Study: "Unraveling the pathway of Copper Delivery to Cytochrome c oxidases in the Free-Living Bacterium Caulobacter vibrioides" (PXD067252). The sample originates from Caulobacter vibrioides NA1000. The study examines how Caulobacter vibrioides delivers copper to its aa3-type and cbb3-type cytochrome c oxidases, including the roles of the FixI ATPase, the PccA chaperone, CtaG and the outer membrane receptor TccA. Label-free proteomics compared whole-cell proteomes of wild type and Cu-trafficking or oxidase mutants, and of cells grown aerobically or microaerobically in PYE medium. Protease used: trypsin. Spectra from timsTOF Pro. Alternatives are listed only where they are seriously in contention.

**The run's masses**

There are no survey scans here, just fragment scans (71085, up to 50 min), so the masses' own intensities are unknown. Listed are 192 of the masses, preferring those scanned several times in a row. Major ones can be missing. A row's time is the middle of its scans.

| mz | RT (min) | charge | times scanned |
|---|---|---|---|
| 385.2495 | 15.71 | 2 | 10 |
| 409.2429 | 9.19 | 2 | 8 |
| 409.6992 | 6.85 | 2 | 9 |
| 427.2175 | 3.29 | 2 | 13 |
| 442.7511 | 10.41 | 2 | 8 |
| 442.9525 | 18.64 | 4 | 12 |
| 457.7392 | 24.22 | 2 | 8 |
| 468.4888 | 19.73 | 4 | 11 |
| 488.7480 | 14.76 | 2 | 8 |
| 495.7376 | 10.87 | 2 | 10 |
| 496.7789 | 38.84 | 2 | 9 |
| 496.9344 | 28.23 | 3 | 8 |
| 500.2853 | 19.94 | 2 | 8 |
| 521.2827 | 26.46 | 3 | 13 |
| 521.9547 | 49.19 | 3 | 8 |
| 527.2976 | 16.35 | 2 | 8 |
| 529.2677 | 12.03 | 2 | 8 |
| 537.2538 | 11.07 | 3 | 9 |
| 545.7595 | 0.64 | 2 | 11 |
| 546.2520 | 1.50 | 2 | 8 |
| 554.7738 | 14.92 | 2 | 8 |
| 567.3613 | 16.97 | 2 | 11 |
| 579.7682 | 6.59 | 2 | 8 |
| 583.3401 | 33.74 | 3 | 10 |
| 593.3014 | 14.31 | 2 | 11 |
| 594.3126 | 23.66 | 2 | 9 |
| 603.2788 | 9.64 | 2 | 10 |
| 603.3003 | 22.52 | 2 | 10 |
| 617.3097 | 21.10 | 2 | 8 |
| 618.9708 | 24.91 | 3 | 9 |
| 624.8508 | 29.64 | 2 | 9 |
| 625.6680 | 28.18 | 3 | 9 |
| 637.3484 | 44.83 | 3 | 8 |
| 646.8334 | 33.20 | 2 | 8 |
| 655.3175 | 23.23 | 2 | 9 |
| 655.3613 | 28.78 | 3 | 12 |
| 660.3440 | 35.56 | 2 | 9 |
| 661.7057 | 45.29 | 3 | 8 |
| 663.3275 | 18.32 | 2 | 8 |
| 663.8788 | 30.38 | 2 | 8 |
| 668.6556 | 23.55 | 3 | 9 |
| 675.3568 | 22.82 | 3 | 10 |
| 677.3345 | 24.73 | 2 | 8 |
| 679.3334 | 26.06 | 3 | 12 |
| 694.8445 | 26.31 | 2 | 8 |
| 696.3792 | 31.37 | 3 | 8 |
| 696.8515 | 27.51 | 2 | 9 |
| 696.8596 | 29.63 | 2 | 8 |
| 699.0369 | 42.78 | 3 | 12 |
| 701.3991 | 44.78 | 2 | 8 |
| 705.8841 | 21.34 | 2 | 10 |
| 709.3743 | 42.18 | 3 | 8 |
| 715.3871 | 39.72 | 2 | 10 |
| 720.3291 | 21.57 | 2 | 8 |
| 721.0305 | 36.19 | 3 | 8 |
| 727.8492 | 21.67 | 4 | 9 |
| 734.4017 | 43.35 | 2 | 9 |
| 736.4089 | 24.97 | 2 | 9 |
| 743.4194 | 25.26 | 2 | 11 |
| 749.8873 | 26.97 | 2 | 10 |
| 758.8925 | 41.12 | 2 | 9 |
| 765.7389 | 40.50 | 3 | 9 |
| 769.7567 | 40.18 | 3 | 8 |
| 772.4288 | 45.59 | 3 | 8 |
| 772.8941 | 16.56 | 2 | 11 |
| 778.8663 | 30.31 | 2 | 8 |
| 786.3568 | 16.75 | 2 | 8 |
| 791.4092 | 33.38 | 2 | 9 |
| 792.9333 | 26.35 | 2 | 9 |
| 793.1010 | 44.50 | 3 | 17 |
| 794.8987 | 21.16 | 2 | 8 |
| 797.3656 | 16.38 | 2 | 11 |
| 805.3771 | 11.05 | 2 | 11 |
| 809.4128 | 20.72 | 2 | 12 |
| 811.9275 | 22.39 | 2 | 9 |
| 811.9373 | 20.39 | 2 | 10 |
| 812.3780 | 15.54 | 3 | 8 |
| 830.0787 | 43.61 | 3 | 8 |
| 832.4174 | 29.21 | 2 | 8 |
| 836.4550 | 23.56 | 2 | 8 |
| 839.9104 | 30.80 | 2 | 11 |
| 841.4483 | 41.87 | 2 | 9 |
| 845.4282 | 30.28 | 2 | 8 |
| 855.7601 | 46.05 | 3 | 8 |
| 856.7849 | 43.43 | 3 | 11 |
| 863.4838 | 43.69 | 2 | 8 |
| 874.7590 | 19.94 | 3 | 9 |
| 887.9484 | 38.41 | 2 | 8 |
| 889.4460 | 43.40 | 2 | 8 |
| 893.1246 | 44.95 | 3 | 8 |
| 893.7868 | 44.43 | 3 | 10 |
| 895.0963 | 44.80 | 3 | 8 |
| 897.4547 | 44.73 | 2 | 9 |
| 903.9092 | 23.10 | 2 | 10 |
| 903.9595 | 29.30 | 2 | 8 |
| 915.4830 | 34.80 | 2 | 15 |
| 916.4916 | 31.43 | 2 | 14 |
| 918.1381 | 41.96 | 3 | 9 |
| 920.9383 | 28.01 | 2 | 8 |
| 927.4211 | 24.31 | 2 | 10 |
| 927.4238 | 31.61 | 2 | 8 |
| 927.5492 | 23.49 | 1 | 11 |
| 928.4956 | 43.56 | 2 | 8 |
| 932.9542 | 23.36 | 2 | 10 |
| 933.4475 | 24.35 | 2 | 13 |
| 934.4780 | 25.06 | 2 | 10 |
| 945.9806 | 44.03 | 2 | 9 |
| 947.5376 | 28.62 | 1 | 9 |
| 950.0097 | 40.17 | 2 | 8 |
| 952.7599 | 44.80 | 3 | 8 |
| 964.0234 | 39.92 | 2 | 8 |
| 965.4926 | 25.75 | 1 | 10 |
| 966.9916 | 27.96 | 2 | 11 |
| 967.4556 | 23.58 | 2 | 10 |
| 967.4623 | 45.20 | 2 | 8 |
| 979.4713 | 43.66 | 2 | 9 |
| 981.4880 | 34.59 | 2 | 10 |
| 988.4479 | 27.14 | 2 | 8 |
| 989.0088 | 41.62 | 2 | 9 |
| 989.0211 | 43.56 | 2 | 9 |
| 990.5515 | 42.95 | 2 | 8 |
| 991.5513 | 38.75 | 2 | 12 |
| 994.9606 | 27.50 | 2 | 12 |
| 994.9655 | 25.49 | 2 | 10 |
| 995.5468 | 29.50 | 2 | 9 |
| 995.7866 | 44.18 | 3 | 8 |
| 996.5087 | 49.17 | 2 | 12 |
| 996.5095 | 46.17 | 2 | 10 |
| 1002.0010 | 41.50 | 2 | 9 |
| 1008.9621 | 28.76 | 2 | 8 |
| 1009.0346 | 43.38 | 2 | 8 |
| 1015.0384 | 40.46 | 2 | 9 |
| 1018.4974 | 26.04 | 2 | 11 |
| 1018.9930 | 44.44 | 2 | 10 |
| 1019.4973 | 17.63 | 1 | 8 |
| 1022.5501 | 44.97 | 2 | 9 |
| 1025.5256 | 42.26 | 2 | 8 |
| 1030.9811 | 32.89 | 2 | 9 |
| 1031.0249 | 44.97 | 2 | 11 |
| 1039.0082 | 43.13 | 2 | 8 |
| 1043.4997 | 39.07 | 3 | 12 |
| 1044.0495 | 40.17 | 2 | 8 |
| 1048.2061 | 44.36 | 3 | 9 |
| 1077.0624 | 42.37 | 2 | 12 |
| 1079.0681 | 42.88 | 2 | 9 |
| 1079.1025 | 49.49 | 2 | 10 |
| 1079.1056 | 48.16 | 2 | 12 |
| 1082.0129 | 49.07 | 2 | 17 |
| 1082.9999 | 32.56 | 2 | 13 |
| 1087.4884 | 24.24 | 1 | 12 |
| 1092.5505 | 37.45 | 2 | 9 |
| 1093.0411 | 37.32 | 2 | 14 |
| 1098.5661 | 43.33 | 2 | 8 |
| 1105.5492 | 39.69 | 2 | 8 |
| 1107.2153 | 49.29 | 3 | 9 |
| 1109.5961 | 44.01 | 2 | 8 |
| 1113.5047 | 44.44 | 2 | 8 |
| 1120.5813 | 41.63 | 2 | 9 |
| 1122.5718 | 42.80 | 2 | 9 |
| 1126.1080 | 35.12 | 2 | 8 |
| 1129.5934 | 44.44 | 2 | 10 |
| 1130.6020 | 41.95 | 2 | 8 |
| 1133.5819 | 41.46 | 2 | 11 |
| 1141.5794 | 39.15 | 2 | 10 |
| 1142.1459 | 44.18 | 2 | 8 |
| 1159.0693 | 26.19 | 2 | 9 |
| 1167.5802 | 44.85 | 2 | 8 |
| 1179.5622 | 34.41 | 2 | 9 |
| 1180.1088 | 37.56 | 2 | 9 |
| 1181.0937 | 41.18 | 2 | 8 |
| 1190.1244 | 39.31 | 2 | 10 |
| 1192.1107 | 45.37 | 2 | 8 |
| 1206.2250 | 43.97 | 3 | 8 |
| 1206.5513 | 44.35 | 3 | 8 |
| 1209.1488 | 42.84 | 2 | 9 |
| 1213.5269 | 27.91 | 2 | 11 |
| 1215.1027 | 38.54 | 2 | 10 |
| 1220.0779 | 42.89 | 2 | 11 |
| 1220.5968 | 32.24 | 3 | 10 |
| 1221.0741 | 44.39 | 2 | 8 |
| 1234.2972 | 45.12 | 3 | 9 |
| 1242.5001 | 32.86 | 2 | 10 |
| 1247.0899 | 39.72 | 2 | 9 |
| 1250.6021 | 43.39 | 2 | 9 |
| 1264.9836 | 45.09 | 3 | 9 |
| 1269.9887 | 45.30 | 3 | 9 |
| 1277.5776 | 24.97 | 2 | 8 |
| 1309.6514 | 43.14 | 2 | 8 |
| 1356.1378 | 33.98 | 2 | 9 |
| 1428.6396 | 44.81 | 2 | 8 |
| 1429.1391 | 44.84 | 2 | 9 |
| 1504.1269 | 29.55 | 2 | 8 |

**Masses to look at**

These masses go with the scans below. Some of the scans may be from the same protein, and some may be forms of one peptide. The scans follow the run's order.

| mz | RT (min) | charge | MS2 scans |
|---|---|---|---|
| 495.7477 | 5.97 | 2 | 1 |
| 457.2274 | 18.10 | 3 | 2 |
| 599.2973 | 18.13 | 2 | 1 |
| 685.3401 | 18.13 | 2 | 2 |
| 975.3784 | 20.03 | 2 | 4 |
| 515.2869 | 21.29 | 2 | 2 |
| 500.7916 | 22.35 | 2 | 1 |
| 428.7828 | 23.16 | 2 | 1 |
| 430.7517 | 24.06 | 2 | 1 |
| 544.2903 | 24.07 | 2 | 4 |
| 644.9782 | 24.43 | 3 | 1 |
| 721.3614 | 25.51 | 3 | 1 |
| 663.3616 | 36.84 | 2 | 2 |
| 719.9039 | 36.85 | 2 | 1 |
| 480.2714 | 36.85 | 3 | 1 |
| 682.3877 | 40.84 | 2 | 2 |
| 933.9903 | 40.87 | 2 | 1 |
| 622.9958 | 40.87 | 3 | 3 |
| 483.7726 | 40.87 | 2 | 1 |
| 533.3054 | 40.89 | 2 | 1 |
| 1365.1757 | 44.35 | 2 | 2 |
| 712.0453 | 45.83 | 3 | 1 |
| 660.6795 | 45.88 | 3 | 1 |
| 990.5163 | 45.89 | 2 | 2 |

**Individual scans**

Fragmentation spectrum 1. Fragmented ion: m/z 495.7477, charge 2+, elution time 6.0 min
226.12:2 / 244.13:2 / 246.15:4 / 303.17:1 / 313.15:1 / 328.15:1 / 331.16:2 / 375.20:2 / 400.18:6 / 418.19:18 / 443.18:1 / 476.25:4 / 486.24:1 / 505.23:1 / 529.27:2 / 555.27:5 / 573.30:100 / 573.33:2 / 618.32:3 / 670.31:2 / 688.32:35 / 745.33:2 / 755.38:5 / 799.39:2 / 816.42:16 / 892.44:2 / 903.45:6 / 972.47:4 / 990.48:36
Putative peptide: SSKDPTEAR
Assignment confidence: 99%
From: DNA gyrase subunit A (gyrA, A0A0H3C8L4)
Peak labels: 244.13 = internal-KD, 246.15 = y2, 303.17 = b3, 313.15 = internal-SKD-H2O, 328.15 = internal-PTE, 331.16 = internal-SKD, 375.20 = y3, 400.18 = b4-H2O, 418.19 = b4, 476.25 = y4, 573.30 = y5, 688.32 = y6, 745.33 = b7, 799.39 = y7-NH3, 816.42 = y7, 903.45 = y8, 990.48 = precursor
Probably mixed in: VHHLNESR (2+, m/z 496.26): 505.23 = y4, 618.32 = y5, 755.38 = y6, 892.44 = y7

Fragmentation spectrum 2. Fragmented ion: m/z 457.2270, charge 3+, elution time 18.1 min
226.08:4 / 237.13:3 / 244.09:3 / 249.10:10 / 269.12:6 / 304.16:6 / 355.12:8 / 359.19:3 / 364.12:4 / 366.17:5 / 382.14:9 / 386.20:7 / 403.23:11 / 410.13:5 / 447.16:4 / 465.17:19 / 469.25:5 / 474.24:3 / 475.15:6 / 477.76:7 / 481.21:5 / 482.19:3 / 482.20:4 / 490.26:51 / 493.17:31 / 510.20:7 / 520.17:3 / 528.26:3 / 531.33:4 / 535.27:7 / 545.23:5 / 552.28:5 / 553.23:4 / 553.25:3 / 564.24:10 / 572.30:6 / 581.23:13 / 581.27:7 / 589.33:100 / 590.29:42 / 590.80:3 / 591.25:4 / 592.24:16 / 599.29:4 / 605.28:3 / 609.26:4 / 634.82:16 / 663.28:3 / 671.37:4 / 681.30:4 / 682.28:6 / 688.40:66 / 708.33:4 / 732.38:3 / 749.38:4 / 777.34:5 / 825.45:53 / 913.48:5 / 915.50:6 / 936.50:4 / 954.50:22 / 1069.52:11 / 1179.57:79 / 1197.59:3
Putative peptide: TAQDEHVVSVER
Assignment confidence: 99%
From: DNA gyrase subunit A (gyrA, A0A0H3C8L4)
Peak labels: 304.16 = y2, 364.12 = internal-DEH-H2O, 382.14 = internal-DEH, 386.20 = y3-NH3, 403.23 = y3, 477.76 = y8++, 481.21 = internal-DEHV, 490.26 = y4, 535.27 = y9++, 545.23 = b5, 572.30 = y5-NH3, 589.33 = y5, 590.29 = y10-H2O++, 599.29 = y10++, 634.82 = y11++, 671.37 = y6-NH3, 682.28 = b6, 688.40 = y6, 825.45 = y7, 936.50 = y8-H2O, 954.50 = y8, 1069.52 = y9, 1179.57 = y10-H2O, 1197.59 = y10

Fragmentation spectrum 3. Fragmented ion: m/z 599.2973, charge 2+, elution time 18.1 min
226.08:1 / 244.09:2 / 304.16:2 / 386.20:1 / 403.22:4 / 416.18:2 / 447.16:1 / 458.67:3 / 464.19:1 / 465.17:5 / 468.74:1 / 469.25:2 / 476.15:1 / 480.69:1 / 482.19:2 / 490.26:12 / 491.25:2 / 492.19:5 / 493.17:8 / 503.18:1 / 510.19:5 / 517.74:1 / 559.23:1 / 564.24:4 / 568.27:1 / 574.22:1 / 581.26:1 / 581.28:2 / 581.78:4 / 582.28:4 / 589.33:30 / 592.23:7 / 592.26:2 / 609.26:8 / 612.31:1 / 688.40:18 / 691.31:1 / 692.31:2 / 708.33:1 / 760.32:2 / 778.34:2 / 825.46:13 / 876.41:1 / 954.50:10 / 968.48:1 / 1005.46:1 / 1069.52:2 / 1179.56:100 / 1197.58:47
Against scan 2, this peptide measures about 172.08 Da lighter. Recurring here: that scan's y2, y3, y4, y5, y6, y7, y8 and y9. Shifted by that mass: scan 2's b6 to 510.19 (b4 here).
Putative peptide: QDEHVVSVER
Assignment confidence: 99%
From: DNA gyrase subunit A (gyrA, A0A0H3C8L4)
Peak labels: 226.08 = b2-H2O, 244.09 = b2, 304.16 = y2, 386.20 = y3-NH3, 403.22 = y3, 468.74 = y8-H2O++, 490.26 = y4, 492.19 = b4-H2O, 493.17 = b4-NH3, 510.19 = b4, 581.26 = a5, 589.33 = y5, 592.23 = b5-NH3, 609.26 = b5, 688.40 = y6, 691.31 = b6-NH3, 708.33 = b6, 778.34 = b7-NH3, 825.46 = y7, 876.41 = b8-H2O, 954.50 = y8, 1005.46 = b9-H2O, 1069.52 = y9, 1197.58 = precursor

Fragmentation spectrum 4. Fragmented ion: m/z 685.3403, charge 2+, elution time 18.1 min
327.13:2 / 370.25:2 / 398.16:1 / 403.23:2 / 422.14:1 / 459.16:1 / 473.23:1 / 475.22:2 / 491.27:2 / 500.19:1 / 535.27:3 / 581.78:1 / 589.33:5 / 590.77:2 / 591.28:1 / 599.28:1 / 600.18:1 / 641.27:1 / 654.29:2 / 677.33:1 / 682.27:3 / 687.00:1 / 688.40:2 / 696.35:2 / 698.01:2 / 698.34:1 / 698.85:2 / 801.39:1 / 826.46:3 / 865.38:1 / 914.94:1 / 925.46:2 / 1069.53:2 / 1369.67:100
The same neutral mass as scan 2, in a different charge state and at about the same time. The peaks in common include scan 2's b6, y3, y5, y6, y9, y9++ and y10++.
Putative peptide: TAQDEHVVSVER
Assignment confidence: 90%
From: DNA gyrase subunit A (gyrA, A0A0H3C8L4)
Peak labels: 398.16 = b4-H2O, 403.23 = y3, 473.23 = y4-NH3, 475.22 = b9-H2O++, 535.27 = y9++, 589.33 = y5, 599.28 = y10++, 654.29 = a6, 682.27 = b6, 688.40 = y6, 1069.53 = y9, 1369.67 = precursor

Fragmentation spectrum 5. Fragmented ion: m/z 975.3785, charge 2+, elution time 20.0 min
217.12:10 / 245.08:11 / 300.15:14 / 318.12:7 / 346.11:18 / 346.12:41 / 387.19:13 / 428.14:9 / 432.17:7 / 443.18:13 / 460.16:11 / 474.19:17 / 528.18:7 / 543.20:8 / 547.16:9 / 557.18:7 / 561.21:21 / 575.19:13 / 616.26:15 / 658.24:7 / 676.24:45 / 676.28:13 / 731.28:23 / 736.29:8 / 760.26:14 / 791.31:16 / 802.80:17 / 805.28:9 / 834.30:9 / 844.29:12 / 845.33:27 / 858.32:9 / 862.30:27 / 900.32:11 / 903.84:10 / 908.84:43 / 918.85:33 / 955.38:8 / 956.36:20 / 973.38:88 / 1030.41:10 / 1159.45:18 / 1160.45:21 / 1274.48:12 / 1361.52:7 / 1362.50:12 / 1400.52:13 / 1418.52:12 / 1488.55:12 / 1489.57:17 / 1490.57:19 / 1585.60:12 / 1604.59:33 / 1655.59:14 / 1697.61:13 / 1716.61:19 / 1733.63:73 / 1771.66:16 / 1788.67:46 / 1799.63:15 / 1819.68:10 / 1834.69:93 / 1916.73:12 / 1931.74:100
Putative peptide: LADSGGDDNQGEDSGADETP
Assignment confidence: 99%
From: DNA gyrase subunit A (gyrA, A0A0H3C8L4)
Peak labels: 217.12 = y2, 245.08 = internal-ED, 300.15 = b3, 346.12 = internal-DET, 387.19 = b4, 443.18 = y4-H2O, 616.26 = b7, 676.28 = y7, 731.28 = b8, 791.31 = y8, 845.33 = b9, 955.38 = b10-H2O, 956.36 = b10-NH3, 973.38 = b10, 1030.41 = b11, 1159.45 = b12, 1160.45 = b12 13C, 1274.48 = b13, 1361.52 = b14, 1400.52 = b15-H2O, 1418.52 = b15, 1488.55 = y15-H2O, 1489.57 = b16, 1490.57 = b16 13C, 1604.59 = b17, 1716.61 = b18-NH3, 1733.63 = b18, 1834.69 = b19

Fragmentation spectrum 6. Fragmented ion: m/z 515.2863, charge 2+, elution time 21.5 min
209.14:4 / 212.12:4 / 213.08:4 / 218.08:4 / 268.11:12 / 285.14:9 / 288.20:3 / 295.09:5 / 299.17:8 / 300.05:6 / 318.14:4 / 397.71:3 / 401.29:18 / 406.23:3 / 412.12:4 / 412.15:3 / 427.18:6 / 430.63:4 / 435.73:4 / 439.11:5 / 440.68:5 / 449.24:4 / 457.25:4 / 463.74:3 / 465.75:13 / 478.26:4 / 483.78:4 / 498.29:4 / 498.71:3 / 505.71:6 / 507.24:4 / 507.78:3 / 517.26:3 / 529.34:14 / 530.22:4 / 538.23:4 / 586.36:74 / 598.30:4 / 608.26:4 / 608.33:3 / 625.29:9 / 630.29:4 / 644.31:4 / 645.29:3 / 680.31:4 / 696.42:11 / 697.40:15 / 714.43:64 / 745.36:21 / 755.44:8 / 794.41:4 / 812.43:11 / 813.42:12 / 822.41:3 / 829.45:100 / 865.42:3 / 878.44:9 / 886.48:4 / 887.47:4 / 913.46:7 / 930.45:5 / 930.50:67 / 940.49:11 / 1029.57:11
Putative peptide: VTDQGQLIR
Assignment confidence: 99%
From: DNA gyrase subunit A (gyrA, A0A0H3C8L4)
Peak labels: 288.20 = y2, 299.17 = internal-GQL, 401.29 = y3, 406.23 = y7-H2O++, 427.18 = b4-NH3, 465.75 = y8++, 529.34 = y4, 586.36 = y5, 697.40 = y6-NH3, 714.43 = y6, 812.43 = y7-NH3, 829.45 = y7, 930.50 = y8, 1029.57 = precursor

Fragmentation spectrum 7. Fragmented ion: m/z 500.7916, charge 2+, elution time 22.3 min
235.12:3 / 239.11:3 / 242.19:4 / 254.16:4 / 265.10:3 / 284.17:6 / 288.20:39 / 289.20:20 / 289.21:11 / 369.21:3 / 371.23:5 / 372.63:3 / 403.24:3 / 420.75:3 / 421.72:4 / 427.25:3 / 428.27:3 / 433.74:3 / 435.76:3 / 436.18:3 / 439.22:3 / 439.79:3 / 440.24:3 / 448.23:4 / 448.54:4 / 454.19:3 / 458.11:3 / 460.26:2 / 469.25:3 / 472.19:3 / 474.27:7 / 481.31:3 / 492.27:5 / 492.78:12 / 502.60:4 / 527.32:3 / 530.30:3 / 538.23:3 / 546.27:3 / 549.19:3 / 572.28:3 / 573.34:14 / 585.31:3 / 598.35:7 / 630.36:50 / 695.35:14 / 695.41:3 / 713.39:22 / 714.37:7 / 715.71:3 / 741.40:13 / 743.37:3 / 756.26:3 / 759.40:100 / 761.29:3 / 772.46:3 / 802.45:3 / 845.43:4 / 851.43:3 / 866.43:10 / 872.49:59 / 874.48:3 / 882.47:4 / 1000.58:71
Putative peptide: KIEGVADIR
Assignment confidence: 99%
From: DNA gyrase subunit A (gyrA, A0A0H3C8L4)
Peak labels: 242.19 = b2, 288.20 = y2, 371.23 = b3, 403.24 = y3, 474.27 = y4, 492.27 = precursor-NH3++, 527.32 = b5, 573.34 = y5, 598.35 = b6, 630.36 = y6, 713.39 = b7, 741.40 = y7-H2O, 759.40 = y7, 872.49 = y8, 1000.58 = precursor

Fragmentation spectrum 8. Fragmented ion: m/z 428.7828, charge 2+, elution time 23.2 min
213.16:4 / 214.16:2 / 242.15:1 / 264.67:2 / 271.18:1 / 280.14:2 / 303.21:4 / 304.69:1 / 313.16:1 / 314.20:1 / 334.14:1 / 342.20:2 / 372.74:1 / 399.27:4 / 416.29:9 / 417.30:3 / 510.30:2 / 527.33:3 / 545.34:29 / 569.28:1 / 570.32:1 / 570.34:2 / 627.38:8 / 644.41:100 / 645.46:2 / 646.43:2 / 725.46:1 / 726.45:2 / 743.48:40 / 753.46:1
Putative peptide: IVVELKR
Assignment confidence: 99%
From: DNA gyrase subunit A (gyrA, A0A0H3C8L4)
Peak labels: 213.16 = b2, 303.21 = y2, 314.20 = y5-NH3++, 342.20 = internal-VEL, 399.27 = y3-NH3, 416.29 = y3, 527.33 = y4-H2O, 545.34 = y4, 627.38 = y5-NH3, 644.41 = y5, 725.46 = y6-H2O, 726.45 = y6-NH3, 743.48 = y6

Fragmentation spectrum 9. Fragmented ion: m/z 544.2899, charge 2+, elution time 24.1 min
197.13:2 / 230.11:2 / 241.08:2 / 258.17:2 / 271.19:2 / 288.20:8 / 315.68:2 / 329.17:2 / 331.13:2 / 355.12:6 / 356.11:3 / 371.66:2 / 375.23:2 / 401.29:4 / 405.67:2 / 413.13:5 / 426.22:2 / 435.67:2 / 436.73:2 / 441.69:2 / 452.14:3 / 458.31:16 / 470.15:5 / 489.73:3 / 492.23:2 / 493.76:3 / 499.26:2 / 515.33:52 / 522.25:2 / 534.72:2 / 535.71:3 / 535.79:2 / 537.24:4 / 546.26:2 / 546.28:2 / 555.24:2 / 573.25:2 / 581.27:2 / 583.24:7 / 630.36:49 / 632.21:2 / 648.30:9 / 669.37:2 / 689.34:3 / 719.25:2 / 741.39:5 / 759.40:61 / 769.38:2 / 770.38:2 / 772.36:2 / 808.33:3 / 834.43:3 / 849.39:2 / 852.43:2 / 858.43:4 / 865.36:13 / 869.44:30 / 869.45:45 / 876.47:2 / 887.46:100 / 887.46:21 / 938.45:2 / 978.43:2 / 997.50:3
Putative peptide: TVQEDGGLIR
Assignment confidence: 99%
From: DNA gyrase subunit A (gyrA, A0A0H3C8L4)
Peak labels: 258.17 = y5++, 288.20 = y2, 315.68 = y6++, 401.29 = y3, 458.31 = y4, 493.76 = y9++, 515.33 = y5, 555.24 = b5-H2O, 573.25 = b5, 630.36 = y6, 741.39 = y7-H2O, 759.40 = y7, 869.45 = y8-H2O, 887.46 = y8

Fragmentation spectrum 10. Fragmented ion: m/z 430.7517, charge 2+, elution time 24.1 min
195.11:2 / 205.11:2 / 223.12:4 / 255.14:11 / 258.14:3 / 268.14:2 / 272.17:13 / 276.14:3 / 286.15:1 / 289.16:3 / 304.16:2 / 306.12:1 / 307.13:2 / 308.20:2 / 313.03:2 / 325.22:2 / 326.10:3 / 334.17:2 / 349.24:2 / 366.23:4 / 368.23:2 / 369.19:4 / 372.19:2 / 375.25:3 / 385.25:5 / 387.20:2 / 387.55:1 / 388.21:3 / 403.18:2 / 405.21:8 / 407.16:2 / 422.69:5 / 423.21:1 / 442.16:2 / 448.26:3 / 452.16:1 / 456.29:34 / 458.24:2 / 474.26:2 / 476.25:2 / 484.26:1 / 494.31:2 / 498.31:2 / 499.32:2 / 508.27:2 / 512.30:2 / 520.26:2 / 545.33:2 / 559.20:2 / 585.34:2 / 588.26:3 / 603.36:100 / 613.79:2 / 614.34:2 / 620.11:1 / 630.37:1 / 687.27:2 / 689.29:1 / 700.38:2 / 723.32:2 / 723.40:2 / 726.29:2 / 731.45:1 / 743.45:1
Putative peptide: EKFAIPR
Assignment confidence: 99%
From: DNA gyrase subunit A (gyrA, A0A0H3C8L4)
Peak labels: 255.14 = y2-NH3, 272.17 = y2, 366.23 = y6++, 368.23 = y3-NH3, 385.25 = y3, 387.20 = b3-H2O, 405.21 = b3, 456.29 = y4, 458.24 = b4-H2O, 476.25 = b4, 603.36 = y5, 731.45 = y6

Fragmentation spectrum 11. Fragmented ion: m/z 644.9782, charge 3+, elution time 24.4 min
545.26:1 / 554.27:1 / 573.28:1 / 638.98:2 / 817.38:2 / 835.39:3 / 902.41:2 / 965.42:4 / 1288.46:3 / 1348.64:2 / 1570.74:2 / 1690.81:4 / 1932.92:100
Putative peptide: IEGVADIRDESNRDGMR
Assignment confidence: 90%
From: DNA gyrase subunit A (gyrA, A0A0H3C8L4)
Peak labels: 545.26 = y14+++, 638.98 = precursor-H2O+++, 817.38 = y14++, 835.39 = y7, 1348.64 = y11, 1570.74 = b14, 1690.81 = y15, 1932.92 = precursor

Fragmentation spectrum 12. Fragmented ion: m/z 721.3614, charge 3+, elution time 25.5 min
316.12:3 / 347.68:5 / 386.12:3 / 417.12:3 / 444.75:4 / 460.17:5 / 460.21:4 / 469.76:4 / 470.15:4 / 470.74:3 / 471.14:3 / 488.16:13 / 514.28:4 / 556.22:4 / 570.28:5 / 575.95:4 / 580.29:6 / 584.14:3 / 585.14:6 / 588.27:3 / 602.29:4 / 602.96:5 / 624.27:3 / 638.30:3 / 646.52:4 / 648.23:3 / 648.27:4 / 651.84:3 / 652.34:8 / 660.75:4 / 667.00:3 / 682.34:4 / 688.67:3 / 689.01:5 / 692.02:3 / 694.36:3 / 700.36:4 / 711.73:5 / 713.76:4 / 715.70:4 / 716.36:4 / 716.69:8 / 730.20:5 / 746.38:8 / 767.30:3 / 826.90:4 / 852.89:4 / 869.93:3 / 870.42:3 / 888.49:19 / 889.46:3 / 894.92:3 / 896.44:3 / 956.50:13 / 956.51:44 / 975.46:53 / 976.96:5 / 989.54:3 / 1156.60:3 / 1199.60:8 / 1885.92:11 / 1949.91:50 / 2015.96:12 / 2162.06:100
Putative peptide: VLFSM[Oxidation]HEQGQTPERPYVK
Assignment confidence: 90%
From: DNA gyrase subunit A (gyrA, A0A0H3C8L4)
Peak labels: 444.75 = y7++, 651.84 = y11++, 716.36 = y12++, 888.49 = y7, 975.46 = y16++, 989.54 = y8, 1885.92 = y16-CH4SO, 1949.91 = y16, 2015.96 = b17, 2162.06 = precursor

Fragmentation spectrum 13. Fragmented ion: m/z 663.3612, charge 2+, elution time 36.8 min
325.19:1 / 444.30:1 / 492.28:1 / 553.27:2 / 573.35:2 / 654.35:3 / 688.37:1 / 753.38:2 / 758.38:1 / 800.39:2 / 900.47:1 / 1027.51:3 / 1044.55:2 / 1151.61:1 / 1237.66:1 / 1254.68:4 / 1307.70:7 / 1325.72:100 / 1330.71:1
Putative peptide: APINIEDELRR
Assignment confidence: 99%
From: DNA gyrase subunit A (gyrA, A0A0H3C8L4)
Peak labels: 444.30 = y3, 492.28 = b5-NH3, 573.35 = y4, 654.35 = precursor-H2O++, 688.37 = y5, 753.38 = b7, 800.39 = y6-NH3, 1027.51 = y8-NH3, 1044.55 = y8, 1151.61 = b10, 1237.66 = y10-NH3, 1254.68 = y10, 1325.72 = precursor

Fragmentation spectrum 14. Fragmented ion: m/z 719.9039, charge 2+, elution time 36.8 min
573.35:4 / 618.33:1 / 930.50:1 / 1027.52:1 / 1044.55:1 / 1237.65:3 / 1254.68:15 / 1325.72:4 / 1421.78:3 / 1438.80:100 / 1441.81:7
Relative to scan 13, the neutral mass is about 113.09 Da heavier. The peaks in common include scan 13's y4, y8 and y10.
Putative peptide: IAPINIEDELRR
Assignment confidence: 90%
From: DNA gyrase subunit A (gyrA, A0A0H3C8L4)
Peak labels: 573.35 = y4, 930.50 = y7, 1027.52 = y8-NH3, 1044.55 = y8, 1237.65 = y10-NH3, 1254.68 = y10, 1325.72 = y11, 1438.80 = precursor

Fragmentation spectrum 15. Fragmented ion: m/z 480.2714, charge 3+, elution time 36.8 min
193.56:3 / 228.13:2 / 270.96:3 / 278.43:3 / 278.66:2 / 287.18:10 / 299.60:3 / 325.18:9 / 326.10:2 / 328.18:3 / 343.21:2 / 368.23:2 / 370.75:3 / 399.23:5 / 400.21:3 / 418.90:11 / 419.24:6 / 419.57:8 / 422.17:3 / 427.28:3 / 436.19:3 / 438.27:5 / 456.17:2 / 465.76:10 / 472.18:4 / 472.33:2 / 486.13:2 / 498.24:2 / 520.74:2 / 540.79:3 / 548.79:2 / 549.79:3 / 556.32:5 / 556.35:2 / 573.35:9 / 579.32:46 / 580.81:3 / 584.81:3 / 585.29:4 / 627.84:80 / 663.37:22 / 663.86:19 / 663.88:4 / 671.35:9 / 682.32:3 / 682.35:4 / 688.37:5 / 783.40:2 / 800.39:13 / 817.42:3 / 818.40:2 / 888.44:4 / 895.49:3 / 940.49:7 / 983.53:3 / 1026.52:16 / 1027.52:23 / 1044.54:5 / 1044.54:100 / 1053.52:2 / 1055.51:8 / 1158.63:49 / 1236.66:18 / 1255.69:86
Relative to scan 13, the neutral mass is about 113.08 Da heavier. Recurring here: scan 13's y4, y5 and y8.
Putative peptide: IAPINIEDELRR
Assignment confidence: 99%
From: DNA gyrase subunit A (gyrA, A0A0H3C8L4)
Peak labels: 278.66 = y4-NH3++, 287.18 = y4++, 399.23 = internal-ELR, 400.21 = y6-H2O++, 418.90 = y10+++, 427.28 = y3-NH3, 438.27 = internal-PINI, 465.76 = y7++, 556.32 = y4-NH3, 573.35 = y4, 579.32 = y9++, 627.84 = y10++, 663.37 = y11++, 671.35 = y5-NH3, 682.35 = internal-PINIED, 688.37 = y5, 800.39 = y6-NH3, 817.42 = y6, 1027.52 = y8-NH3, 1044.54 = y8, 1236.66 = y10-H2O

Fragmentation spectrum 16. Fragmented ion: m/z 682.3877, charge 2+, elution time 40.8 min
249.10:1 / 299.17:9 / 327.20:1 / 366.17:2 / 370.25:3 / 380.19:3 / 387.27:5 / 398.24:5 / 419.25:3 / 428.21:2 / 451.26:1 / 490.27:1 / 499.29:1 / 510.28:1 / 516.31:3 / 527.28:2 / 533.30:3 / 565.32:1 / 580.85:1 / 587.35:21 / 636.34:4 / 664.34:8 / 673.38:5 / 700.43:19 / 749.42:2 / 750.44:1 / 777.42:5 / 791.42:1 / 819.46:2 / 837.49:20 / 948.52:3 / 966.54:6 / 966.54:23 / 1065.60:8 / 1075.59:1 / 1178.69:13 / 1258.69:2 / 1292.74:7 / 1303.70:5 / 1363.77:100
Putative peptide: ANLVEHIAELVR
Assignment confidence: 99%
From: DNA gyrase subunit A (gyrA, A0A0H3C8L4)
Peak labels: 299.17 = b3, 327.20 = internal-NLV, 370.25 = y3-NH3, 380.19 = internal-EHI, 387.27 = y3, 398.24 = b4, 419.25 = y7++, 499.29 = y4-NH3, 516.31 = y4, 527.28 = b5, 533.30 = y9++, 580.85 = y10-H2O++, 587.35 = y5, 636.34 = a6, 664.34 = b6, 673.38 = precursor-H2O++, 700.43 = y6, 777.42 = b7, 837.49 = y7, 948.52 = y8-H2O, 966.54 = y8, 1065.60 = y9, 1178.69 = y10, 1292.74 = y11, 1363.77 = precursor

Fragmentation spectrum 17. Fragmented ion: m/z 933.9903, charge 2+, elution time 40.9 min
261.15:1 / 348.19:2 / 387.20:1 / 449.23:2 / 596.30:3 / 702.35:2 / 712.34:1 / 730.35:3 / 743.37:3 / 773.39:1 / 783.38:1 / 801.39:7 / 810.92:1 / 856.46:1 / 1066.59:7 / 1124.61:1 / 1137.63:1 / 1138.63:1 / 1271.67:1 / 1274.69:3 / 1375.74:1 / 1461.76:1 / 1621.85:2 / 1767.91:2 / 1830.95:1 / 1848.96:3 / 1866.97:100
Putative peptide: VFSASTHAPLLFFTSGGK
Assignment confidence: 99%
From: DNA gyrase subunit A (gyrA, A0A0H3C8L4)
Peak labels: 261.15 = y3, 348.19 = y4, 387.20 = b4-H2O, 449.23 = y5, 596.30 = y6, 702.35 = a7, 712.34 = b7-H2O, 730.35 = b7, 743.37 = y7, 773.39 = a8, 783.38 = b8-H2O, 801.39 = b8, 810.92 = y16++, 856.46 = y8, 1066.59 = y10, 1124.61 = b11, 1137.63 = y11, 1271.67 = b12, 1274.69 = y12, 1375.74 = y13, 1767.91 = y17, 1866.97 = precursor

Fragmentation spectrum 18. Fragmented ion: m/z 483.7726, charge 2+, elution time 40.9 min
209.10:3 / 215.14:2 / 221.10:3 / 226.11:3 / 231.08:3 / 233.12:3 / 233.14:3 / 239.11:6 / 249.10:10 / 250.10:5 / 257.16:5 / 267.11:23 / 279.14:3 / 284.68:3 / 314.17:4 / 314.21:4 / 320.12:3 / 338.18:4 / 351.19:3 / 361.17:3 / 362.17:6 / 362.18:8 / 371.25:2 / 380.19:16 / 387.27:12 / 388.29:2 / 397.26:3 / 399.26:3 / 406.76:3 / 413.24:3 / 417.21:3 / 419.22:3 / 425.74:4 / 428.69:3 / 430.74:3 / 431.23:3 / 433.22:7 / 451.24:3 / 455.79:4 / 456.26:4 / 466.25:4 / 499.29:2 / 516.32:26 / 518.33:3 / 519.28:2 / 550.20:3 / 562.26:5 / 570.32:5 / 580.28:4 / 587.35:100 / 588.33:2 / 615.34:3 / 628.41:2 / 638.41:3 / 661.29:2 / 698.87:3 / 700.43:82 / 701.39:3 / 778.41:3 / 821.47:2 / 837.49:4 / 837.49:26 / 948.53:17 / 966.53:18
Against scan 16, this peptide measures about 397.23 Da lighter. Recurring here: scan 16's y3, y4, y5, y6 and y7. Moved by the same mass: that scan's b6 to 267.11 (b2 here), b7 to 380.19 (b3 here).
Putative peptide: EHIAELVR
Assignment confidence: 99%
From: DNA gyrase subunit A (gyrA, A0A0H3C8L4)
Peak labels: 239.11 = a2, 249.10 = b2-H2O, 257.16 = y2-NH3, 267.11 = b2, 314.17 = internal-IAE, 338.18 = b6-H2O++, 362.18 = b3-H2O, 380.19 = b3, 387.27 = y3, 433.22 = b4-H2O, 451.24 = b4, 499.29 = y4-NH3, 516.32 = y4, 562.26 = b5-H2O, 570.32 = y5-NH3, 580.28 = b5, 587.35 = y5, 700.43 = y6, 837.49 = y7

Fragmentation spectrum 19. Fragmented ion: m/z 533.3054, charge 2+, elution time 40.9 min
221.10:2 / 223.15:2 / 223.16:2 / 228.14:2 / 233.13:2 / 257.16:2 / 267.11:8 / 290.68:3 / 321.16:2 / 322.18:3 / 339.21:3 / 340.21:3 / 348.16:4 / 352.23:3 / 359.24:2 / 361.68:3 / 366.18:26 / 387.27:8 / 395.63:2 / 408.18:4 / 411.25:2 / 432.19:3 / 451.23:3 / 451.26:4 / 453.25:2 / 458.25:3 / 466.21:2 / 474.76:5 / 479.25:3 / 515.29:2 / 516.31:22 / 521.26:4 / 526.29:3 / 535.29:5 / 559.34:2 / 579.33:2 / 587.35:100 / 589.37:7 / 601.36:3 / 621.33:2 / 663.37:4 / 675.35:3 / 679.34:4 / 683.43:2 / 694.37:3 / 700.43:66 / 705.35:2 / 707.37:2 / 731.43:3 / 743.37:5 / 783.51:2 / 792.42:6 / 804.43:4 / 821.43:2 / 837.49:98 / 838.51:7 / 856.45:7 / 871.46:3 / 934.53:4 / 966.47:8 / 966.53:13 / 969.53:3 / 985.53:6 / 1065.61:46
Compared with scan 18, the neutral mass is about 99.07 Da heavier. The peaks in common include scan 18's y3, y4, y5, y6 and y7. Shifted by that mass: scan 18's b2 to 366.18 (b3 here), b5 to 679.34 (b6 here).
Putative peptide: VEHIAELVR
Assignment confidence: 99%
From: DNA gyrase subunit A (gyrA, A0A0H3C8L4)
Peak labels: 257.16 = y2-NH3, 267.11 = internal-EH, 322.18 = internal-HIA, 366.18 = b3, 387.27 = y3, 451.23 = internal-EHIA, 474.76 = y8-H2O++, 516.31 = y4, 587.35 = y5, 679.34 = b6, 700.43 = y6, 792.42 = b7, 837.49 = y7, 966.53 = y8, 1065.61 = precursor

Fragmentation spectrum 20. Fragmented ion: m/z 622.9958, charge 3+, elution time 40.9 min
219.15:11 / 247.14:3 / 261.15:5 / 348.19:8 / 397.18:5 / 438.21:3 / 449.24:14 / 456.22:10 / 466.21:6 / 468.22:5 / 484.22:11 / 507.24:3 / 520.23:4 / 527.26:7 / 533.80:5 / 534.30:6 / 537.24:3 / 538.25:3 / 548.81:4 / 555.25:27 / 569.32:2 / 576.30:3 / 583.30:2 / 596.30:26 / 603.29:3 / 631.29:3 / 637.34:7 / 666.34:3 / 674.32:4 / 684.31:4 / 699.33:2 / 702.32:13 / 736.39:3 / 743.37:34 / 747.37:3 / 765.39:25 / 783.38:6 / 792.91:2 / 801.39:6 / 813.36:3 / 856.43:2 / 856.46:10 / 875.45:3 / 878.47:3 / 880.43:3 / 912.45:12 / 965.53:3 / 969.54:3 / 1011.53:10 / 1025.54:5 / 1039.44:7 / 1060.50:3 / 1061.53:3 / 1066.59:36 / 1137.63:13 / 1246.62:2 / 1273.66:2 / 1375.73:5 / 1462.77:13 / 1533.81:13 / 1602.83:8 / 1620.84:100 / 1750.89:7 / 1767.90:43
Same neutral mass as scan 17, at another charge and at about the same time. Recurring here: that scan's y5, y6, y7, y8, y10, y11, y13 and y17.
Putative peptide: VFSASTHAPLLFFTSGGK
Assignment confidence: 99%
From: DNA gyrase subunit A (gyrA, A0A0H3C8L4)
Peak labels: 219.15 = a2, 247.14 = b2, 261.15 = y3, 348.19 = y4, 397.18 = internal-ASTH, 449.24 = y5, 533.80 = y10++, 534.30 = y10++ 13C, 569.32 = y11++, 596.30 = y6, 743.37 = y7, 783.38 = b8-H2O, 801.39 = b8, 856.46 = y8, 875.45 = y17-H2O++, 880.43 = b9-H2O, 969.54 = y9, 1011.53 = b10, 1066.59 = y10, 1137.63 = y11, 1375.73 = y13, 1462.77 = y14, 1533.81 = y15, 1602.83 = y16-H2O, 1620.84 = y16, 1750.89 = y17-NH3, 1767.90 = y17

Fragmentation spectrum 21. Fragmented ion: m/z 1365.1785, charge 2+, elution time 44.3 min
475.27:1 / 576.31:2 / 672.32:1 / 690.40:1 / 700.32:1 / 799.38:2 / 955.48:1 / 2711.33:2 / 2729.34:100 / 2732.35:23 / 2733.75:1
Putative peptide: LDEGDGIVGVAVC[Carbamidomethyl]NADQDVLLTTAAGR
Assignment confidence: 60%
From: DNA gyrase subunit A (gyrA, A0A0H3C8L4), if the peptide is right
Peak labels: 475.27 = y5, 576.31 = y6, 672.32 = a7, 700.32 = b7, 799.38 = b8, 955.48 = b10

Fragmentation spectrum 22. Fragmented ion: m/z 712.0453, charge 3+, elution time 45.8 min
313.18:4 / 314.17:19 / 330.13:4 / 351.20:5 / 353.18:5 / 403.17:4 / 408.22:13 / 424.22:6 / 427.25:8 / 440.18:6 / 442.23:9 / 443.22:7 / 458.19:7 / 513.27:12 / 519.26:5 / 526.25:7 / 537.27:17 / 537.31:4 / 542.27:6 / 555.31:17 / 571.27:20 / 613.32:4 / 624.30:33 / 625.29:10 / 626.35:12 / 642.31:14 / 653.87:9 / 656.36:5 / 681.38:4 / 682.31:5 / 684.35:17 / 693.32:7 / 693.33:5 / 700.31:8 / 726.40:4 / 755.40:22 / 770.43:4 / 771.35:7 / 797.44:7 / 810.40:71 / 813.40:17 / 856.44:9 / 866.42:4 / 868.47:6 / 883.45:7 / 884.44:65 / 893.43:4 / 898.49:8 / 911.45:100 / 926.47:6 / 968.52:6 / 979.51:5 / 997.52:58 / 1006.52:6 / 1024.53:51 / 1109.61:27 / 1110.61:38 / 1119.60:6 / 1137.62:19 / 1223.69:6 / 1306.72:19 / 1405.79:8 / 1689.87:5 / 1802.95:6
Putative peptide: IAELGAAEEILLTVSSEGFGK
Assignment confidence: 99%
From: DNA gyrase subunit A (gyrA, A0A0H3C8L4)
Peak labels: 313.18 = internal-LGAA, 314.17 = b3, 351.20 = y3, 408.22 = y4, 427.25 = b4, 519.26 = y5-H2O, 537.27 = y5, 537.31 = b6-H2O, 555.31 = b6, 624.30 = y6, 626.35 = b7, 693.32 = y7-H2O, 755.40 = b8, 810.40 = y8, 856.44 = a9, 866.42 = b9-H2O, 884.44 = b9, 893.43 = y9-H2O, 911.45 = y9, 979.51 = b10-H2O, 997.52 = b10, 1006.52 = y10-H2O, 1024.53 = y10, 1110.61 = b11, 1119.60 = y11-H2O, 1137.62 = y11, 1223.69 = b12, 1306.72 = b13-H2O, 1405.79 = b14-H2O, 1689.87 = y17-H2O, 1802.95 = y18-H2O

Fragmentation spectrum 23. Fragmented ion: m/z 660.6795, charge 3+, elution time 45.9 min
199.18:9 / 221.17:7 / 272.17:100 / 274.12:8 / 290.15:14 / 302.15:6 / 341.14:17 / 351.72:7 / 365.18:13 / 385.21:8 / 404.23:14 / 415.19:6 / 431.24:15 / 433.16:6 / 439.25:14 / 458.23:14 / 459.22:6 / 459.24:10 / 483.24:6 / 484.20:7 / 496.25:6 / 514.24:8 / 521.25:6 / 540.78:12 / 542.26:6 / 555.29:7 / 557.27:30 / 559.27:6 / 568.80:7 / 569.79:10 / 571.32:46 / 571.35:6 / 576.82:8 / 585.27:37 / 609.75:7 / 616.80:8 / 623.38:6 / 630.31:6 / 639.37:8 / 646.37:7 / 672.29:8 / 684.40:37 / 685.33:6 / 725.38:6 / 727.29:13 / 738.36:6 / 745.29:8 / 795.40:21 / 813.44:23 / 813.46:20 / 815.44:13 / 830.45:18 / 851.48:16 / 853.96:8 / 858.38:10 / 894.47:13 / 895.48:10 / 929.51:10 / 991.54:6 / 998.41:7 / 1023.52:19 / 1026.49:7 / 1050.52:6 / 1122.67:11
Putative peptide: SWPAGDMLPLVELIADPR
Assignment confidence: 90%
From: DNA gyrase subunit A (gyrA, A0A0H3C8L4)
Peak labels: 272.17 = y2, 274.12 = b2, 341.14 = internal-PAGD, 439.25 = internal-PLVE, 571.32 = y5, 585.27 = internal-PAGDML, 684.40 = y6, 727.29 = b7-H2O, 745.29 = b7, 813.44 = y7, 853.96 = y16++, 858.38 = b8, 895.48 = y8-NH3, 1050.52 = b10-H2O, 1122.67 = y10

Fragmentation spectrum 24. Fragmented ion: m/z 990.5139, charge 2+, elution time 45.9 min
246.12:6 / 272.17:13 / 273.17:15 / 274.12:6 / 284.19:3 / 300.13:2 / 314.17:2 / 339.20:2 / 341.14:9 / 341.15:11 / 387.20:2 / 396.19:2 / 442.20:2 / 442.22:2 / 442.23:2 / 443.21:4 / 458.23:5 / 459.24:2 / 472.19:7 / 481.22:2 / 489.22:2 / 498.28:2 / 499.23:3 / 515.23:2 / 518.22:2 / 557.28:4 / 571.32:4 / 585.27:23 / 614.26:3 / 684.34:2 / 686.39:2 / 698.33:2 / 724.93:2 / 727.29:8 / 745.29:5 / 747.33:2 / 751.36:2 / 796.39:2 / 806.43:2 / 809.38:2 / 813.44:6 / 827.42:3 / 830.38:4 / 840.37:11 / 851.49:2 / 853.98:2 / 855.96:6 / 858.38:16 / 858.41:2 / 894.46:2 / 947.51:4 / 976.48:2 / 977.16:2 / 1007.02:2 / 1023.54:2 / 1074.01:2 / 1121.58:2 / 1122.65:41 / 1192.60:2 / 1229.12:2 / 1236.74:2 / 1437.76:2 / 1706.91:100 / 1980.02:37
Same neutral mass as scan 23, at another charge and at about the same time. Recurring here: that scan's b2, b7, b8, y2, y5, y7 and y10.
Putative peptide: SWPAGDMLPLVELIADPR
Assignment confidence: 99%
From: DNA gyrase subunit A (gyrA, A0A0H3C8L4)
Peak labels: 246.12 = a2, 272.17 = y2, 274.12 = b2, 341.15 = internal-PAGD, 387.20 = y3, 442.20 = b4, 458.23 = y4, 472.19 = internal-PAGDM, 481.22 = b5-H2O, 499.23 = b5, 571.32 = y5, 585.27 = internal-PAGDML, 614.26 = b6, 727.29 = b7-H2O, 745.29 = b7, 813.44 = y7, 830.38 = a8, 840.37 = b8-H2O, 858.38 = b8, 1122.65 = y10, 1706.91 = y16, 1980.02 = precursor

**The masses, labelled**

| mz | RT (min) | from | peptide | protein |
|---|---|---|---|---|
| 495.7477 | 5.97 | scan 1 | SSKDPTEAR | gyrA |
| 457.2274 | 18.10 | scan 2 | TAQDEHVVSVER | gyrA |
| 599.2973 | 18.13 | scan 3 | QDEHVVSVER | gyrA |
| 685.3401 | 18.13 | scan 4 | TAQDEHVVSVER | gyrA |
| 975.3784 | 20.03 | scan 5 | LADSGGDDNQGEDSGADETP | gyrA |
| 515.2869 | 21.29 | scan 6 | VTDQGQLIR | gyrA |
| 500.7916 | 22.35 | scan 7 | KIEGVADIR | gyrA |
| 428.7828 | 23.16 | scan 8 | IVVELKR | gyrA |
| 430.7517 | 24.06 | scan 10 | EKFAIPR | gyrA |
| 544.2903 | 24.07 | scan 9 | TVQEDGGLIR | gyrA |
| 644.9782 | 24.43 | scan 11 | IEGVADIRDESNRDGMR | gyrA |
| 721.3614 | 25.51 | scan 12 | VLFSM[Oxidation]HEQGQTPERPYVK | gyrA |
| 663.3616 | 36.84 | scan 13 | APINIEDELRR | gyrA |
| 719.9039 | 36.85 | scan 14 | IAPINIEDELRR | gyrA |
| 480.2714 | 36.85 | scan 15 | IAPINIEDELRR | gyrA |
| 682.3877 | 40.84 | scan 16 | ANLVEHIAELVR | gyrA |
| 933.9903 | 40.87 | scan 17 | VFSASTHAPLLFFTSGGK | gyrA |
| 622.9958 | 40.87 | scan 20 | VFSASTHAPLLFFTSGGK | gyrA |
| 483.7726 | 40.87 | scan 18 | EHIAELVR | gyrA |
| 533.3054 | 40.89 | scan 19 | VEHIAELVR | gyrA |
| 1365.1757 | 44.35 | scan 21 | LDEGDGIVGVAVC[Carbamidomethyl]NADQDVLLTTAAGR (uncertain) | gyrA, if the peptide is right |
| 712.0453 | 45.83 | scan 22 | IAELGAAEEILLTVSSEGFGK | gyrA |
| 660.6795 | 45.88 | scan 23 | SWPAGDMLPLVELIADPR | gyrA |
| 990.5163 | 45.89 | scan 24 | SWPAGDMLPLVELIADPR | gyrA |

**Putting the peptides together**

- Scans 1, 2, 3, 4, 5, 6, 7, 8, 9, 10, 11, 12, 13, 14, 15, 16, 17, 18, 19, 20, 22, 23 and 24: 19 peptides of DNA gyrase subunit A (gyrA, A0A0H3C8L4). These scans cover residues 17-28, 57-74, 279-290, 293-317, 407-415, 422-449, 511-517, 581-598, 795-815, 859-867 and 888-919 of its 919 residues. Scan 21 may belong here too.